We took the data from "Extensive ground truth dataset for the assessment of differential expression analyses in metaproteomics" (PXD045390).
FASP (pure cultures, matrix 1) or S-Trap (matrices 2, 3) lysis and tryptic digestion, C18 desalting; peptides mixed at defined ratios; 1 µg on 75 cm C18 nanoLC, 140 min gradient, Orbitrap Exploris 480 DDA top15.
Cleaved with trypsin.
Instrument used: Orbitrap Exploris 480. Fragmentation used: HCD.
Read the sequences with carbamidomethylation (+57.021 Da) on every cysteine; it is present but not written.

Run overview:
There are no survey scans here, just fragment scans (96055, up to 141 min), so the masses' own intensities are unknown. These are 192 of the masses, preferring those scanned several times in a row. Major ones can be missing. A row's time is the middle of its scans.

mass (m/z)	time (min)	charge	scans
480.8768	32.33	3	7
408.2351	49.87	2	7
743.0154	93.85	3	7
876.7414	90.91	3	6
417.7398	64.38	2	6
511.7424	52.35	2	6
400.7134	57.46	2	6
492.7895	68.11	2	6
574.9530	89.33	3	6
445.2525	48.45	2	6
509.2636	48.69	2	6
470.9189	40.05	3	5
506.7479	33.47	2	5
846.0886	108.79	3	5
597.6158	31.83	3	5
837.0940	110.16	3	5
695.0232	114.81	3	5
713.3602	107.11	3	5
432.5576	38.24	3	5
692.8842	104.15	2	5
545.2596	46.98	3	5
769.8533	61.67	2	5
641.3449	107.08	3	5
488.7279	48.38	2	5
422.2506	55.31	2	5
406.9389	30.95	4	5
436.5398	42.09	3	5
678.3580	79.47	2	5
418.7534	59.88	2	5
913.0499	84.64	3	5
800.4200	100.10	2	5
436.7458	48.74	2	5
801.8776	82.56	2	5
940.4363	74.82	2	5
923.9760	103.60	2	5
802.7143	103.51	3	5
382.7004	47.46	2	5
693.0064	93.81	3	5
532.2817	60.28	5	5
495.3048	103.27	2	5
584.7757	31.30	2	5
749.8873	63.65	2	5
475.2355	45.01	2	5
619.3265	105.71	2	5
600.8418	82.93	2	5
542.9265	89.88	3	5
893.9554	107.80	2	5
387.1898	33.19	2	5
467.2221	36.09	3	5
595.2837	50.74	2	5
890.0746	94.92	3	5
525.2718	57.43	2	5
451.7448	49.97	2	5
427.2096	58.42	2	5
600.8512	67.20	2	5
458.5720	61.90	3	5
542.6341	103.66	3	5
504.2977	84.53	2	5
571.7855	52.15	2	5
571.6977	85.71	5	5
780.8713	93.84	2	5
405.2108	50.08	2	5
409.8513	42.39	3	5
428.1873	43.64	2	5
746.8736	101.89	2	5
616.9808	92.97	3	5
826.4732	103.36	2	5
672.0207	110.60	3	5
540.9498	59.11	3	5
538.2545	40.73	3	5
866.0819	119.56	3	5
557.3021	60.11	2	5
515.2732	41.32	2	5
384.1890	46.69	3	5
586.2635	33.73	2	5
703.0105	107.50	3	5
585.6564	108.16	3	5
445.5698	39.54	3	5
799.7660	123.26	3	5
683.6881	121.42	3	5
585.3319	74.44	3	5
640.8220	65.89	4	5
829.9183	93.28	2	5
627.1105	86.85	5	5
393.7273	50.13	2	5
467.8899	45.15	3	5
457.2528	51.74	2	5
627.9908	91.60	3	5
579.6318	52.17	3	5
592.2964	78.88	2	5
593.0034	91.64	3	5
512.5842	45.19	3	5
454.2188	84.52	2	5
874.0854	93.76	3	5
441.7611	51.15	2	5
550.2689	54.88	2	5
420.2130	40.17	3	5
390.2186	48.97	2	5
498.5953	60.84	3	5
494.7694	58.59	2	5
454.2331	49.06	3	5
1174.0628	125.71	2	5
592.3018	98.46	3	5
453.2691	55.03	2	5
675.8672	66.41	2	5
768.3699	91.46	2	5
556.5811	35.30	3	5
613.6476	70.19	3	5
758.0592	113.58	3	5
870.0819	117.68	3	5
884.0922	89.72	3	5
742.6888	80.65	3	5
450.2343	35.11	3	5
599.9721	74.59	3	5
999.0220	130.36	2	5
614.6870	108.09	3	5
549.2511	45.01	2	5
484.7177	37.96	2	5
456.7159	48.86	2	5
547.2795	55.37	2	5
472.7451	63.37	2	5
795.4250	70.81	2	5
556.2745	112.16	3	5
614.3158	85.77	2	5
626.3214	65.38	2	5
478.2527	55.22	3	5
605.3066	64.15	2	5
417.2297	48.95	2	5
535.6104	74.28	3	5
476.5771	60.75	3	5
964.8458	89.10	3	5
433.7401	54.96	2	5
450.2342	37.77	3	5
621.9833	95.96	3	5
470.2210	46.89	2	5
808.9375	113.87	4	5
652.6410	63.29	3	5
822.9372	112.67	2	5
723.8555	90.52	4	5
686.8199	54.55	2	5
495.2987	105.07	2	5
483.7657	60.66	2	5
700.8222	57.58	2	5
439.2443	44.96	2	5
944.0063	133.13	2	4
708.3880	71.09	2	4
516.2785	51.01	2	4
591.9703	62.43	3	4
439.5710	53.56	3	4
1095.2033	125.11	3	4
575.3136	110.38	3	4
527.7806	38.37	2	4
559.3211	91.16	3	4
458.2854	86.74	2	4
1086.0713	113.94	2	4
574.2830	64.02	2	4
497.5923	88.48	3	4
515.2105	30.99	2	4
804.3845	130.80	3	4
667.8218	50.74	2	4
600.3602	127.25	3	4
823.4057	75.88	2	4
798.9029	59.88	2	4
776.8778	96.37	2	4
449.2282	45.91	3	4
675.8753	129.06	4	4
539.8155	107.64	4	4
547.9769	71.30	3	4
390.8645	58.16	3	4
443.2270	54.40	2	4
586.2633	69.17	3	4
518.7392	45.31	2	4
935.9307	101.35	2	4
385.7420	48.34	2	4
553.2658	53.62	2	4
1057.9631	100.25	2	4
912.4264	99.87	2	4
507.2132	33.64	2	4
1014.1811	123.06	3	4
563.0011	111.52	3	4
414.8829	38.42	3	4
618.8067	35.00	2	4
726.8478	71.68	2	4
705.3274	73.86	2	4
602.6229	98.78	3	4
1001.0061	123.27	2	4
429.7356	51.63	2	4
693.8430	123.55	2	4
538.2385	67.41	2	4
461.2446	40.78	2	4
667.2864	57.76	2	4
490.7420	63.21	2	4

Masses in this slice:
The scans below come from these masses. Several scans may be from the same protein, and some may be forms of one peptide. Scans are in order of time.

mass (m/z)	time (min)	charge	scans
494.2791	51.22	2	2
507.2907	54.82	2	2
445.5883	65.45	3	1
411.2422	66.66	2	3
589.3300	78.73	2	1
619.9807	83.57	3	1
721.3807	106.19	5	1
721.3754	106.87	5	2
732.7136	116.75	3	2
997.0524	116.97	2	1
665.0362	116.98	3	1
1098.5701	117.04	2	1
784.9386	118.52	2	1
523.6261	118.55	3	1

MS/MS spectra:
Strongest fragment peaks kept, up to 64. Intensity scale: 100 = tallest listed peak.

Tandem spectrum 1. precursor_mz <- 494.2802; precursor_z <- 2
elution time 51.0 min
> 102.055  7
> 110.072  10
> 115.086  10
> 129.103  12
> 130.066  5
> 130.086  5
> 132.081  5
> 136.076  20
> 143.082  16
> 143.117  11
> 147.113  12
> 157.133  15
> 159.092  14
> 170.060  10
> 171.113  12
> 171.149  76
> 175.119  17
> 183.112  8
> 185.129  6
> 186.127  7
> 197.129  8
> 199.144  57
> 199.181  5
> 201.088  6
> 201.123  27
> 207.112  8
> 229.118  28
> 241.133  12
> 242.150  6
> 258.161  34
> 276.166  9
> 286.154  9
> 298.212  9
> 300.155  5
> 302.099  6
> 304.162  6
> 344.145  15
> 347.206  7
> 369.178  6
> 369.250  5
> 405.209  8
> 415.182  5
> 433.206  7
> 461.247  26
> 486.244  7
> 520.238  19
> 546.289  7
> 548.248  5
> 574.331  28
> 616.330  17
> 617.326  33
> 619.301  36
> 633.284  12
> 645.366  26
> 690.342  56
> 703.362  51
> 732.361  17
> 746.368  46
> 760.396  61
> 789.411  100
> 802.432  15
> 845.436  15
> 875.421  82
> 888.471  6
Fragment assignments:
175.119  y1
276.166  y2
405.209  y3
520.238  y4
619.301  y5
690.342  y6
789.411  y7
888.471  y8
199.144  b2
298.212  b3
369.250  b4
171.149  a2
344.145  int VDE
415.182  int AVDE
102.055  imm E
Plausible peptides: {"VVVAVDETR": "90%"}
From: 3-deoxy-manno-octulosonate cytidylyltransferase (kdsB, Q1MN23, Rhizobium johnstonii)

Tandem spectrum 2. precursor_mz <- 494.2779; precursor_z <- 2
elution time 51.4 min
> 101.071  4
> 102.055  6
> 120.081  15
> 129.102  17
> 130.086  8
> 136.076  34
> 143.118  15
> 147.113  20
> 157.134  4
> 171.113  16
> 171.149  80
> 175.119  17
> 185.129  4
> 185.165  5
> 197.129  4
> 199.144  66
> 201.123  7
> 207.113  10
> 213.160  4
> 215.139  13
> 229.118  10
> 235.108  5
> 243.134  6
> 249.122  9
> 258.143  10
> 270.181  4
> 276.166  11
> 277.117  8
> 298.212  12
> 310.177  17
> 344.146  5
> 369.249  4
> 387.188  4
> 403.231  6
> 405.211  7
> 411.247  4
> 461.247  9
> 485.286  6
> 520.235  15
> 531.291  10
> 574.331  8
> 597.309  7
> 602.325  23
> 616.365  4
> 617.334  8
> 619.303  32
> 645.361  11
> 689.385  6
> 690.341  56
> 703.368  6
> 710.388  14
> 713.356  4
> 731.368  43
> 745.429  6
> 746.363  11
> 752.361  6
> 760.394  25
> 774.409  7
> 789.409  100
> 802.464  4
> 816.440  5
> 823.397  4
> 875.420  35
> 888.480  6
The same precursor as scan 1 and at about the same time. Shared peaks include that scan's y1, y2, y3, y4, y5, y6, y7 and y8.
Fragment assignments:
175.119  y1
276.166  y2
405.211  y3
520.235  y4
619.303  y5
690.341  y6
789.409  y7
888.480  y8
199.144  b2
298.212  b3
369.249  b4
171.149  a2
143.118  int VA-CO
171.113  int VA
270.181  int VVA
344.146  int VDE
102.055  imm E
Plausible peptides: {"VVVAVDETR": "99%"}
From: 3-deoxy-manno-octulosonate cytidylyltransferase (kdsB, Q1MN23, Rhizobium johnstonii)
Likely also present: SGIEAQLDR, 2+, precursor 494.76. Ions: b3 258.143, b4 387.188, y3 403.231, y4 531.291, y5 602.325, y6 731.368

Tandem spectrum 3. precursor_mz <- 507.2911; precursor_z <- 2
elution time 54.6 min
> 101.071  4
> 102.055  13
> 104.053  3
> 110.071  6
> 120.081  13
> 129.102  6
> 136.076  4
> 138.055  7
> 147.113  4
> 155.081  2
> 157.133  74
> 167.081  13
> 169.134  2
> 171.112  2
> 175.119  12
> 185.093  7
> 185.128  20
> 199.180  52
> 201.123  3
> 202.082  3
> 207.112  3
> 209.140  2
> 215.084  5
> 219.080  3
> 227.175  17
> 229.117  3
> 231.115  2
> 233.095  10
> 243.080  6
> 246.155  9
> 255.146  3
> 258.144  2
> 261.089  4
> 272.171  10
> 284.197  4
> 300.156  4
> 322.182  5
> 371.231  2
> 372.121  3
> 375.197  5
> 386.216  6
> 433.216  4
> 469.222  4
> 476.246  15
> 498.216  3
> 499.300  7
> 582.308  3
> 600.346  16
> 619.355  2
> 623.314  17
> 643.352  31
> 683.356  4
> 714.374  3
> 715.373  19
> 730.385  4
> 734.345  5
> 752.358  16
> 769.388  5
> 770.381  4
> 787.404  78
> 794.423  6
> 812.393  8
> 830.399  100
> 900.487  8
Fragment assignments:
175.119  y1
433.216  y4
643.352  y6
322.182  y6^2+
730.385  y7
787.404  y8
900.487  y9
227.175  b2
284.197  b3
371.231  b4
769.388  y8-H2O
770.381  y8-NH3
199.180  a2
258.144  int IGS
Plausible peptides: {"IIGSPISGNR": "99%"}
From: 3-deoxy-manno-octulosonate cytidylyltransferase (kdsB, Q1MN23, Rhizobium johnstonii)
Likely also present: AIDDTLNPR, 2+, precursor 507.76. Ions: b2 185.128, y2 272.171, b3 300.156, y3 386.216, y4 499.300, y5 600.346, y6 715.373, y7 830.399

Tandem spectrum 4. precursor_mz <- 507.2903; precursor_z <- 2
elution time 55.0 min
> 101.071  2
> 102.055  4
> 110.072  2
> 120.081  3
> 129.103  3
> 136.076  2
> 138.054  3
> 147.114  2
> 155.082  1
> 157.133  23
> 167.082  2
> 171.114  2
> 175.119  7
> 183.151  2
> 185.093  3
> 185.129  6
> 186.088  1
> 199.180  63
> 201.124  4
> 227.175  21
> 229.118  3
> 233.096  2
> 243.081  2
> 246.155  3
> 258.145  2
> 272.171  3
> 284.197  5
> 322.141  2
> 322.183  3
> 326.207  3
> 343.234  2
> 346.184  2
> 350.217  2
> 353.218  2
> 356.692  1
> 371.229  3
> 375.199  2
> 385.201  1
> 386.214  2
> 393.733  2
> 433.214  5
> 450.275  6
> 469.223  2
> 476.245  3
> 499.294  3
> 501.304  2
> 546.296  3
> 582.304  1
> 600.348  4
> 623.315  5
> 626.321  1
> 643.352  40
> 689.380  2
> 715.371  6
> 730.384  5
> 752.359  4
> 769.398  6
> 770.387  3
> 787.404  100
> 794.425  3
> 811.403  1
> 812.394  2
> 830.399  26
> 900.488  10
Same precursor as scan 3 and at about the same time. Shared peaks include scan 3's b4, y1, y4, y6, y6^2+, y7, y8 and y9.
Fragment assignments:
175.119  y1
346.184  y3
433.214  y4
546.296  y5
643.352  y6
322.183  y6^2+
730.384  y7
787.404  y8
900.488  y9
227.175  b2
284.197  b3
371.229  b4
626.321  y6-NH3
356.692  y7-H2O^2+
769.398  y8-H2O
770.387  y8-NH3
385.201  y8-H2O^2+
353.218  b4-H2O
450.275  b5-H2O
199.180  a2
343.234  a4
167.082  int SP-H2O
171.114  int IG
185.093  int SP
201.124  int IS
258.145  int IGS
Plausible peptides: {"IIGSPISGNR": "99%"}
From: 3-deoxy-manno-octulosonate cytidylyltransferase (kdsB, Q1MN23, Rhizobium johnstonii)
Likely also present: AIDDTLNPR, 2+, precursor 507.76. Ions: b2 185.129, y2 272.171, y3 386.214, y5 600.348, y6 715.371, y7 830.399

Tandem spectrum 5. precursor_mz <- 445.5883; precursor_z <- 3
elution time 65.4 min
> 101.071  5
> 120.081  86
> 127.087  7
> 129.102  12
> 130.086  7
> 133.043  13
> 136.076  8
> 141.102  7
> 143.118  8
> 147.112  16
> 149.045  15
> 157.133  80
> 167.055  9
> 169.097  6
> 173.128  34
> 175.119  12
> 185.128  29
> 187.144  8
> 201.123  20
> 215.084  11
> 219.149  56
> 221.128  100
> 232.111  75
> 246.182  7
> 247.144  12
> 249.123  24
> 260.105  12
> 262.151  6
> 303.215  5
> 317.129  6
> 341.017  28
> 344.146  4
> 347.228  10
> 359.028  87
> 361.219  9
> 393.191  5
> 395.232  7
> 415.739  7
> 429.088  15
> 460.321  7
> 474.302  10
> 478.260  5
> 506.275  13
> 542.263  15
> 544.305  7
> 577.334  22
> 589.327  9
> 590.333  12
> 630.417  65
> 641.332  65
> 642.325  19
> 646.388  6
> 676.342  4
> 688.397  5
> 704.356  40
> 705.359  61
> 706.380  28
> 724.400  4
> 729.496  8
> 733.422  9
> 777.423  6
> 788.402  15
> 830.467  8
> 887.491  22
Fragment assignments:
175.119  y1
303.215  y2
646.388  y5
733.422  y6
830.467  y7
415.739  y7^2+
887.491  y8
544.305  y10^2+
247.144  b2
219.149  a2
120.081  imm F
Plausible peptides: {"FVSLGPSTLEKR picked at isotope +1": "90%"}
From: 3-deoxy-manno-octulosonate cytidylyltransferase (kdsB, Q1MN23, Rhizobium johnstonii)

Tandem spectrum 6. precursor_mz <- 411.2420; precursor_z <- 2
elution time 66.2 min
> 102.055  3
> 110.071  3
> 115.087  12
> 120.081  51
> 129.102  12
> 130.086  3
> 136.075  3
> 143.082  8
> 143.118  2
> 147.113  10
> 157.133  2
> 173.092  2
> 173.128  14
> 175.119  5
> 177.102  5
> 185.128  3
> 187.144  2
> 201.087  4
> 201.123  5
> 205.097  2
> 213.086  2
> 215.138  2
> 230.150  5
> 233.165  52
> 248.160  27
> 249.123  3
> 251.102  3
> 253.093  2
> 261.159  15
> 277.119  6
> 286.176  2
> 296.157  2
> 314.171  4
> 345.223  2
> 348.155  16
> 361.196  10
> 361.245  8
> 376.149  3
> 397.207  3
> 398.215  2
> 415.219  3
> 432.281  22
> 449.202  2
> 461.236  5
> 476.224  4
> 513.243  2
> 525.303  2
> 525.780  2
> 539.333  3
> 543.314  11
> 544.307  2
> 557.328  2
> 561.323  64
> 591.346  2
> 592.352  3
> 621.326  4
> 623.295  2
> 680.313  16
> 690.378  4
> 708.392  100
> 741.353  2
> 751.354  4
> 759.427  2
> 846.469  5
Fragment assignments:
147.113  y1
248.160  y2
361.245  y3
432.281  y4
561.323  y5
708.392  y6
261.159  b2
461.236  b4
129.102  y1-H2O
130.086  y1-NH3
230.150  y2-H2O
543.314  y5-H2O
690.378  y6-H2O
233.165  a2
157.133  int AL-CO
173.092  int EA-CO
185.128  int AL
187.144  int LT-CO
201.087  int EA
215.138  int LT
249.123  int FE-CO
277.119  int FE
286.176  int ALT
314.171  int EAL
348.155  int FEA
415.219  int EALT
102.055  imm E
120.081  imm F
Plausible peptides: {"IFEALTK": "99%"}
From: 3-deoxy-manno-octulosonate cytidylyltransferase (kdsB, Q1MN23, Rhizobium johnstonii)

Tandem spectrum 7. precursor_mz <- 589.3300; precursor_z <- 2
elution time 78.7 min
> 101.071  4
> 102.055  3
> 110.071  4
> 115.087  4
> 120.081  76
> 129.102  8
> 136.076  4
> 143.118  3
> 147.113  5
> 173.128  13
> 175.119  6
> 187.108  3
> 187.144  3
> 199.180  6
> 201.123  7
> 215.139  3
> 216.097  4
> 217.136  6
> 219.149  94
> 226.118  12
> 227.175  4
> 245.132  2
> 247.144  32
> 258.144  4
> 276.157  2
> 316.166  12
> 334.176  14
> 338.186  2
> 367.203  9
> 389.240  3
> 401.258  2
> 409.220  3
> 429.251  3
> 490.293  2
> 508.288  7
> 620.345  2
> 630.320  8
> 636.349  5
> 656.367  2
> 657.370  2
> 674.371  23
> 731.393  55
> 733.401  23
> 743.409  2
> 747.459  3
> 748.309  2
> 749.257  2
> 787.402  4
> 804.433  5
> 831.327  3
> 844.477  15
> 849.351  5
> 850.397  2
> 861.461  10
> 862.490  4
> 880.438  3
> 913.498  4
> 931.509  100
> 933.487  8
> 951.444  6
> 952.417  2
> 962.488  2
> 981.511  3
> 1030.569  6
Fragment assignments:
147.113  y1
276.157  y2
389.240  y3
674.371  y6
731.393  y7
844.477  y8
931.509  y9
1030.569  y10
247.144  b2
334.176  b3
129.102  y1-H2O
258.144  y2-H2O
656.367  y6-H2O
913.498  y9-H2O
316.166  b3-H2O
429.251  b4-H2O
219.149  a2
173.128  int SL-CO
187.108  int VS
187.144  int TL-CO
201.123  int SL
215.139  int TL
102.055  imm E
120.081  imm F
Plausible peptides: {"FVSLGPSTLEK": "99%"}
From: 3-deoxy-manno-octulosonate cytidylyltransferase (kdsB, Q1MN23, Rhizobium johnstonii)

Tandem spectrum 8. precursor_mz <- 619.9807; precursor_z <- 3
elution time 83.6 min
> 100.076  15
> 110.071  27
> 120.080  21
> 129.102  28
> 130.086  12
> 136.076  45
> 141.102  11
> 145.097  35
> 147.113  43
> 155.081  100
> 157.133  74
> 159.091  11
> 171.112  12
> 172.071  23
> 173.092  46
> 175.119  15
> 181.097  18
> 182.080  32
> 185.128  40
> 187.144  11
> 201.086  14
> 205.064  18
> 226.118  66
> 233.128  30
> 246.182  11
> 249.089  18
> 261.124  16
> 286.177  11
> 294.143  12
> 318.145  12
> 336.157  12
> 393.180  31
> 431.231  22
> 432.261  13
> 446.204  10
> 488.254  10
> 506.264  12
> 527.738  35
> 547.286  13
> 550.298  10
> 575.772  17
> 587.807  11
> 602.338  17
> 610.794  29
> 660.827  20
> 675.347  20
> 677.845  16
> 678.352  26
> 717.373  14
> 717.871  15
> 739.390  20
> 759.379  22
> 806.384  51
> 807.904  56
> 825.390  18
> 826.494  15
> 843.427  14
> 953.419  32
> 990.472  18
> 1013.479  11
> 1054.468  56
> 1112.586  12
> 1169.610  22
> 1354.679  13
Fragment assignments:
182.080  y1
602.338  y5
739.390  y6
1112.586  y9
1169.610  y10
1354.679  y12
677.845  y12^2+
759.379  y13^2+
807.904  y14^2+
843.427  y15^2+
173.092  b2
155.081  b2-H2O
226.118  b3-H2O
825.390  b9-H2O
145.097  a2
318.145  int PYG
431.231  int GPLY
446.204  int PYGQ
110.071  imm H
136.076  imm Y
Plausible peptides: {"ATAPYGQGPLYHHIGLY": "99%"}
From: 3-deoxy-manno-octulosonate cytidylyltransferase (kdsB, Q1MN23, Rhizobium johnstonii)

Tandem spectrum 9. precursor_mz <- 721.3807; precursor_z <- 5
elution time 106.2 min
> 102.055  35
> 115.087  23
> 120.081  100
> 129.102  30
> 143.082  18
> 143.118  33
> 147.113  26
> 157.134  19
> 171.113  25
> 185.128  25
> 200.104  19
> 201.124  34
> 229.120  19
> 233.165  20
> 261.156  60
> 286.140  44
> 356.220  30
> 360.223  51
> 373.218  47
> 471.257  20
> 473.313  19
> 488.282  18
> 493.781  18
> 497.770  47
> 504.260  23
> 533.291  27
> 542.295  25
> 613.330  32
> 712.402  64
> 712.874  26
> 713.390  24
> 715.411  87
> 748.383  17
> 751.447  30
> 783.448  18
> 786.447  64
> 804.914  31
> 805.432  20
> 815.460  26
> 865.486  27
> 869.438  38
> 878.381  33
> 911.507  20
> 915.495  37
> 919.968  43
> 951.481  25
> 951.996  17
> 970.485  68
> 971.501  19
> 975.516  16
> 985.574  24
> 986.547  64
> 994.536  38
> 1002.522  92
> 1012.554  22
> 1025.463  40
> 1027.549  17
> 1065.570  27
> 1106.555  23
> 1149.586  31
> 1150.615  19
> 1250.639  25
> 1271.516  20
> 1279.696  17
Fragment assignments:
147.113  y1
748.383  y13^2+
804.914  y14^2+
869.438  y15^2+
919.968  y16^2+
970.485  y17^2+
951.481  y26^3+
143.082  b2
751.447  b7
865.486  b8
994.536  b9
497.770  b9^2+
1065.570  b10
533.291  b10^2+
129.102  y1-H2O
115.087  a2
286.140  int AVD
102.055  imm E
Plausible peptides: {"AALRPLENEAVDIGTLTTEIDNEEDKTAPHIVK": "90%"}
From: 3-deoxy-manno-octulosonate cytidylyltransferase (kdsB, Q1MN23, Rhizobium johnstonii)
Likely also present: LASQAAAVAQTFSEAGNAIVNK, 3+, precursor 721.05. Ions: b2 185.128, y2 261.156, y3 360.223, b5 471.257, y4 473.313, b6 542.295, b7 613.330, b8 712.402, y7 715.411, y8 786.447, y9 915.495, y10 1002.522, y11 1149.586, y12 1250.639

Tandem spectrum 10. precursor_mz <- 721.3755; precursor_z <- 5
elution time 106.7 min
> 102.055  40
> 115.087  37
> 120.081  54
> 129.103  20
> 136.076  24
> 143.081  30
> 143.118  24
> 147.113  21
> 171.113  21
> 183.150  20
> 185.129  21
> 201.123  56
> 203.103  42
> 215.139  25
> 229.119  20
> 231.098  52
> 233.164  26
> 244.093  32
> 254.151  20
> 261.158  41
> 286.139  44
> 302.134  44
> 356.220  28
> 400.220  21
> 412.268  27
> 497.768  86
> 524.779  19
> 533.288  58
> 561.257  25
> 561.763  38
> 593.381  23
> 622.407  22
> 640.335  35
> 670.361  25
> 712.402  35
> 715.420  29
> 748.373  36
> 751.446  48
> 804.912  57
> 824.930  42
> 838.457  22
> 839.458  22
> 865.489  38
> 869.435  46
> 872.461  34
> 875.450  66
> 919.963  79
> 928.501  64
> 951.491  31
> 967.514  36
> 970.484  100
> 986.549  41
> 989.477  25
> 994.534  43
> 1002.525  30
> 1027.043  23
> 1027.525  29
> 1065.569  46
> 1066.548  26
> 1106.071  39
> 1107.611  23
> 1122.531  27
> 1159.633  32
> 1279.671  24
Same precursor as scan 9 and at about the same time. The peaks in common include scan 9's b10^2+, y1, y13^2+, y14^2+, y15^2+, y16^2+, y17^2+ and y26^3+.
Fragment assignments:
147.113  y1
593.381  y5
748.373  y13^2+
804.912  y14^2+
869.435  y15^2+
919.963  y16^2+
970.484  y17^2+
1027.043  y18^2+
1106.071  y20^2+
951.491  y26^3+
143.081  b2
412.268  b4
622.407  b6
751.446  b7
865.489  b8
994.534  b9
497.768  b9^2+
1065.569  b10
533.288  b10^2+
1279.671  b12
640.335  b12^2+
129.103  y1-H2O
524.779  b10-NH3^2+
115.087  a2
143.118  int AV-CO
171.113  int AV
185.129  int AL
201.123  int DI-CO
203.103  int TT
215.139  int TL
229.119  int DI
231.098  int TE
244.093  int EN
286.139  int AVD
102.055  imm E
Plausible peptides: {"AALRPLENEAVDIGTLTTEIDNEEDKTAPHIVK": "99%"}
From: 3-deoxy-manno-octulosonate cytidylyltransferase (kdsB, Q1MN23, Rhizobium johnstonii)

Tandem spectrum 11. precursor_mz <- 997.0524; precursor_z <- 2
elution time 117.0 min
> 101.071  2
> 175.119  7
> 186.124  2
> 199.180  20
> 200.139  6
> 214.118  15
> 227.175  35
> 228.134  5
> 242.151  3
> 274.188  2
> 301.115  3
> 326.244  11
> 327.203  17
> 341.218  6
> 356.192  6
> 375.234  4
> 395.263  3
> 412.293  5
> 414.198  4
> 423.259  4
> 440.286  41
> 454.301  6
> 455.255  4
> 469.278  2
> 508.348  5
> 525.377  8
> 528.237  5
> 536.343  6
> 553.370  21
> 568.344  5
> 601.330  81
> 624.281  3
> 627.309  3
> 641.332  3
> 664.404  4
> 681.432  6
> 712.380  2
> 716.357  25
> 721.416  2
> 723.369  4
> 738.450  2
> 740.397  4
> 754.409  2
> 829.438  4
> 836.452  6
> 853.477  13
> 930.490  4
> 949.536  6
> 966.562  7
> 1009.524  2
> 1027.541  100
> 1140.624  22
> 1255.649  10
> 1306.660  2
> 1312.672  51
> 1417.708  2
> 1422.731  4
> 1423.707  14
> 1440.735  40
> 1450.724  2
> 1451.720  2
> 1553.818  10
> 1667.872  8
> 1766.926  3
Fragment assignments:
175.119  y1
274.188  y2
375.234  y3
601.330  y5
716.357  y6
829.438  y7
930.490  y8
1027.541  y9
1140.624  y10
1255.649  y11
1312.672  y12
1440.735  y13
1553.818  y14
1667.872  y15
1766.926  y16
227.175  b2
326.244  b3
440.286  b4
553.370  b5
681.432  b6
738.450  b7
853.477  b8
966.562  b9
1009.524  y9-H2O
1422.731  y13-H2O
1423.707  y13-NH3
423.259  b4-NH3
536.343  b5-NH3
664.404  b6-NH3
836.452  b8-NH3
949.536  b9-NH3
199.180  a2
412.293  a4
525.377  a5
186.124  int VN-CO
200.139  int NI-CO
214.118  int VN
228.134  int NI
242.151  int IQ
301.115  int QGD
327.203  int IVN
356.192  int NIQ
414.198  int IQGD
101.071  imm Q
Plausible peptides: {"IIVNIQGDLPTIDPETVR": "99%"}
From: 3-deoxy-manno-octulosonate cytidylyltransferase (kdsB, Q1MN23, Rhizobium johnstonii)

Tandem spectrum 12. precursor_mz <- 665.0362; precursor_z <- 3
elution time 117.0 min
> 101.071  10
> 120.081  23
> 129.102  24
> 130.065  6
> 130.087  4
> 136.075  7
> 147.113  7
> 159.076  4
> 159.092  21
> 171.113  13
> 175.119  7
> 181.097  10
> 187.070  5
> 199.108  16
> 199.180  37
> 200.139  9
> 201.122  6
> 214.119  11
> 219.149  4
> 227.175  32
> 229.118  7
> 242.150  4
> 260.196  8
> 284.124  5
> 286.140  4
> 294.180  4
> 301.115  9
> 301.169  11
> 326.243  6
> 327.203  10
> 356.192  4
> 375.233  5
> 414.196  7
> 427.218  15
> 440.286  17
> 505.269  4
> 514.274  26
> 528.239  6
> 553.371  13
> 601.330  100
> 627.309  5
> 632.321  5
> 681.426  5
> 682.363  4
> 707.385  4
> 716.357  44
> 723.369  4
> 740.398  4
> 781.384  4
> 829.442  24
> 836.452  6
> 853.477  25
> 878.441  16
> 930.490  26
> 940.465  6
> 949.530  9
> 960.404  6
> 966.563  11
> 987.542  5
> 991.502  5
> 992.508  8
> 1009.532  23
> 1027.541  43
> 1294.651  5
Same neutral mass as scan 11, at another charge and at about the same time. The peaks in common include scan 11's b9, y1, y3, y5, y6, y7, y8 and y9.
Fragment assignments:
175.119  y1
375.233  y3
601.330  y5
301.169  y5^2+
716.357  y6
829.442  y7
930.490  y8
1027.541  y9
514.274  y9^2+
227.175  b2
326.243  b3
440.286  b4
553.371  b5
681.426  b6
853.477  b8
966.563  b9
1009.532  y9-H2O
505.269  y9-H2O^2+
836.452  b8-NH3
949.530  b9-NH3
199.180  a2
171.113  int PT-CO
181.097  int PT-H2O
199.108  int PT
201.122  int TV
214.119  int VN
229.118  int DL
242.150  int IQ
286.140  int GDL
301.115  int QGD
327.203  int IVN
356.192  int NIQ
414.196  int IQGD
427.218  int DLPT
101.071  imm Q
Plausible peptides: {"IIVNIQGDLPTIDPETVR": "99%"}
From: 3-deoxy-manno-octulosonate cytidylyltransferase (kdsB, Q1MN23, Rhizobium johnstonii)

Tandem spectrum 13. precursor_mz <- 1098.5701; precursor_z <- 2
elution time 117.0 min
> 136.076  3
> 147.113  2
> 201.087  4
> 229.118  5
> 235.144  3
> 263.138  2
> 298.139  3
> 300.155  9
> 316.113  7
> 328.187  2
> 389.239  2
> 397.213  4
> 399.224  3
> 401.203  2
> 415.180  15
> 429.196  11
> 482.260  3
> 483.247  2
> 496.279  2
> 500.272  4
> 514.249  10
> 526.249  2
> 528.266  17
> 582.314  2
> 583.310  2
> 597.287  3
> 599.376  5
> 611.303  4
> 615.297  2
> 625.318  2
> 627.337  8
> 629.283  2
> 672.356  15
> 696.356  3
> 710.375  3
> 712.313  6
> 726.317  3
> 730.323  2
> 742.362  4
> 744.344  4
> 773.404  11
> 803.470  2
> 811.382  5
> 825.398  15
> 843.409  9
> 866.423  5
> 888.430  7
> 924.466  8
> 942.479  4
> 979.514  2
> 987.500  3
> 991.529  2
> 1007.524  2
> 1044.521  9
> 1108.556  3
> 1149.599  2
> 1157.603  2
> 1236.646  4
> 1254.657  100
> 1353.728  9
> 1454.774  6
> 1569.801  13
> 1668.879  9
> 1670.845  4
Fragment assignments:
147.113  y1
389.239  y3
672.356  y6
773.404  y7
888.430  y8
987.500  y9
1044.521  y10
1157.603  y11
1254.657  y12
1353.728  y13
1454.774  y14
1569.801  y15
1668.879  y16
229.118  b2
300.155  b3
429.196  b4
528.266  b5
627.337  b6
742.362  b7
843.409  b8
942.479  b9
514.249  y10-NH3^2+
1236.646  y12-H2O
825.398  b8-H2O
924.466  b9-H2O
401.203  a4
500.272  a5
201.087  int AE
316.113  int DAE
328.187  int EVV
399.224  int AEVV
415.180  int DAEV
482.260  int PLGVD
526.249  int PADLE
583.310  int PLGVDT
Plausible peptides: {"IDAEVVDTVPLGVDTPADLEK": "99%"}
From: 3-deoxy-manno-octulosonate cytidylyltransferase (kdsB, Q1MN23, Rhizobium johnstonii)

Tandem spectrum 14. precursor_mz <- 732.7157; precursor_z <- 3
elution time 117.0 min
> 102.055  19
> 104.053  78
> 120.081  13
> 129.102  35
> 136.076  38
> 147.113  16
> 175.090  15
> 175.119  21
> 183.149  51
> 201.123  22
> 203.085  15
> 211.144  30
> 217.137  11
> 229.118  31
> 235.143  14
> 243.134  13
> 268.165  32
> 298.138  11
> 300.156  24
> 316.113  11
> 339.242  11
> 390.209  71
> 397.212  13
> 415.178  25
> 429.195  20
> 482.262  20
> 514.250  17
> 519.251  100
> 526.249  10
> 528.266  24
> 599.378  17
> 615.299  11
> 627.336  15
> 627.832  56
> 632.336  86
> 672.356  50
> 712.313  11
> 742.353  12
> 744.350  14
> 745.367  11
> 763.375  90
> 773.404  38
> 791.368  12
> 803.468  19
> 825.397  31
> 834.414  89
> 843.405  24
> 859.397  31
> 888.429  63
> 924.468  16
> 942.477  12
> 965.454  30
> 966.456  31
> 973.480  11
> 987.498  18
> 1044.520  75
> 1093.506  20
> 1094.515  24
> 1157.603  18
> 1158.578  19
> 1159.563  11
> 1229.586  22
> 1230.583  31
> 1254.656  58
Same neutral mass as scan 13, in a different charge state and at about the same time. Shared peaks include that scan's y1, y6, y7, y8, y9, y10, y11 and y12.
Fragment assignments:
147.113  y1
672.356  y6
773.404  y7
888.429  y8
987.498  y9
1044.520  y10
1157.603  y11
1254.656  y12
627.832  y12^2+
229.118  b2
300.156  b3
429.195  b4
528.266  b5
627.336  b6
843.405  b8
942.477  b9
129.102  y1-H2O
514.250  y10-NH3^2+
825.397  b8-H2O
924.468  b9-H2O
201.123  a2
268.165  int PLG
316.113  int DAE
482.262  int PLGVD
526.249  int PADLE
102.055  imm E
Plausible peptides: {"IDAEVVDTVPLGVDTPADLEK": "99%"}
From: 3-deoxy-manno-octulosonate cytidylyltransferase (kdsB, Q1MN23, Rhizobium johnstonii)

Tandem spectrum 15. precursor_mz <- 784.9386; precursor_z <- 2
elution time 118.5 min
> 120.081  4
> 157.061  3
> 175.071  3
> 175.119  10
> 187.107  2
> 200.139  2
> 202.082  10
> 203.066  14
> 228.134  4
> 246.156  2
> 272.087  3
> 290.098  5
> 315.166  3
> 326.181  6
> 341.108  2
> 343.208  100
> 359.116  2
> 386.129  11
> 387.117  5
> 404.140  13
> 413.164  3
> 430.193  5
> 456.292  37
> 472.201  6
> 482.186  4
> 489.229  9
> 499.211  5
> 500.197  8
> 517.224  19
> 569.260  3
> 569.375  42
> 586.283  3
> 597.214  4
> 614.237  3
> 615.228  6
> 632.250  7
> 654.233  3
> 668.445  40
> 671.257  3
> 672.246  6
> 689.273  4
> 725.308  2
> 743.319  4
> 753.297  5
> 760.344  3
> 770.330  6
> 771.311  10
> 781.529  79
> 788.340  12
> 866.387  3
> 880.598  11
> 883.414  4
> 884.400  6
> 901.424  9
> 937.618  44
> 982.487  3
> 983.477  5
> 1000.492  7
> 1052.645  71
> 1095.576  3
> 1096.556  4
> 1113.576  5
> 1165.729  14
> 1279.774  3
Fragment assignments:
175.119  y1
246.156  y2
343.208  y3
456.292  y4
569.375  y5
668.445  y6
781.529  y7
880.598  y8
937.618  y9
1052.645  y10
1165.729  y11
1279.774  y12
203.066  b2
290.098  b3
404.140  b4
517.224  b5
632.250  b6
689.273  b7
788.340  b8
901.424  b9
1000.492  b10
1113.576  b11
326.181  y3-NH3
272.087  b3-H2O
386.129  b4-H2O
387.117  b4-NH3
499.211  b5-H2O
500.197  b5-NH3
614.237  b6-H2O
615.228  b6-NH3
671.257  b7-H2O
672.246  b7-NH3
770.330  b8-H2O
771.311  b8-NH3
883.414  b9-H2O
884.400  b9-NH3
982.487  b10-H2O
1095.576  b11-H2O
1096.556  b11-NH3
175.071  a2
489.229  a5
760.344  a8
200.139  int NL-CO
202.082  int SN
228.134  int NL
315.166  int SNL
430.193  int DSNL
Plausible peptides: {"SDSNLDGVLVLIPAR": "99%"}
From: 3-deoxy-manno-octulosonate cytidylyltransferase (kdsB, Q1MN23, Rhizobium johnstonii)

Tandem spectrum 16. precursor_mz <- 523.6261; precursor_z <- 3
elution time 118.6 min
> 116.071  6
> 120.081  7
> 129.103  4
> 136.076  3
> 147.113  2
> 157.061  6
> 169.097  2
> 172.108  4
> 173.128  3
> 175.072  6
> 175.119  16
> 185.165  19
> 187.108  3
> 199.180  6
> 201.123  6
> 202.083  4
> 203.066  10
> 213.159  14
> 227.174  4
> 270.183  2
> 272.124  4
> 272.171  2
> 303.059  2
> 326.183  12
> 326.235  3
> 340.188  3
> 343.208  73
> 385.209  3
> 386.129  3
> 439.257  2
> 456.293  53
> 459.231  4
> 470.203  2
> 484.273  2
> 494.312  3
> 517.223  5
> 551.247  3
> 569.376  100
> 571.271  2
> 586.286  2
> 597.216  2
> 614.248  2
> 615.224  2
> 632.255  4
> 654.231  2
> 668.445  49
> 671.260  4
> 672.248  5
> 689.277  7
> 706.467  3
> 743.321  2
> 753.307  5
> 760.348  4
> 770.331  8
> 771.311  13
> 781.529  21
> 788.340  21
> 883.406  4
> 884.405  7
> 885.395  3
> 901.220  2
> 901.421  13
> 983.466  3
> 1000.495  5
Same neutral mass as scan 15, in a different charge state and at about the same time. The peaks in common include that scan's b9, b10, y1, y3, y4, y5, y6 and y7.
Fragment assignments:
175.119  y1
343.208  y3
172.108  y3^2+
456.293  y4
569.376  y5
668.445  y6
781.529  y7
203.066  b2
517.223  b5
632.255  b6
689.277  b7
788.340  b8
901.421  b9
1000.495  b10
326.183  y3-NH3
386.129  b4-H2O
615.224  b6-NH3
671.260  b7-H2O
672.248  b7-NH3
770.331  b8-H2O
771.311  b8-NH3
884.405  b9-NH3
983.466  b10-NH3
175.072  a2
760.348  a8
169.097  int PA
185.165  int VL-CO
199.180  int LI-CO
202.083  int SN
213.159  int VL
227.174  int LI
270.183  int GVL
272.124  int DGV
385.209  int LDGV
Plausible peptides: {"SDSNLDGVLVLIPAR": "99%"}
From: 3-deoxy-manno-octulosonate cytidylyltransferase (kdsB, Q1MN23, Rhizobium johnstonii)

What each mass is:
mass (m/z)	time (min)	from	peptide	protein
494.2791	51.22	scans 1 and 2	VVVAVDETR	kdsB
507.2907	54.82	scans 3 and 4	IIGSPISGNR	kdsB
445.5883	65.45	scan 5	FVSLGPSTLEKR picked at isotope +1	kdsB
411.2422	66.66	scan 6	IFEALTK	kdsB
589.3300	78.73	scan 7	FVSLGPSTLEK	kdsB
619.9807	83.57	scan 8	ATAPYGQGPLYHHIGLY	kdsB
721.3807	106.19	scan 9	AALRPLENEAVDIGTLTTEIDNEEDKTAPHIVK	kdsB
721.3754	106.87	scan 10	AALRPLENEAVDIGTLTTEIDNEEDKTAPHIVK	kdsB
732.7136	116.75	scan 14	IDAEVVDTVPLGVDTPADLEK	kdsB
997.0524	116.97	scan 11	IIVNIQGDLPTIDPETVR	kdsB
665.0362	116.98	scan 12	IIVNIQGDLPTIDPETVR	kdsB
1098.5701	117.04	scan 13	IDAEVVDTVPLGVDTPADLEK	kdsB
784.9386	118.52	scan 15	SDSNLDGVLVLIPAR	kdsB
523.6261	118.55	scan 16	SDSNLDGVLVLIPAR	kdsB

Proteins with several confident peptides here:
- Scans 1, 2, 3, 4, 5, 6, 7, 8, 9, 10, 11, 12, 13, 14, 15 and 16: 10 peptides of 3-deoxy-manno-octulosonate cytidylyltransferase (kdsB, Q1MN23, Rhizobium johnstonii). These scans cover residues 2-16, 51-59, 85-91, 100-160, 169-185, 195-206 and 221-241 of its 251 residues.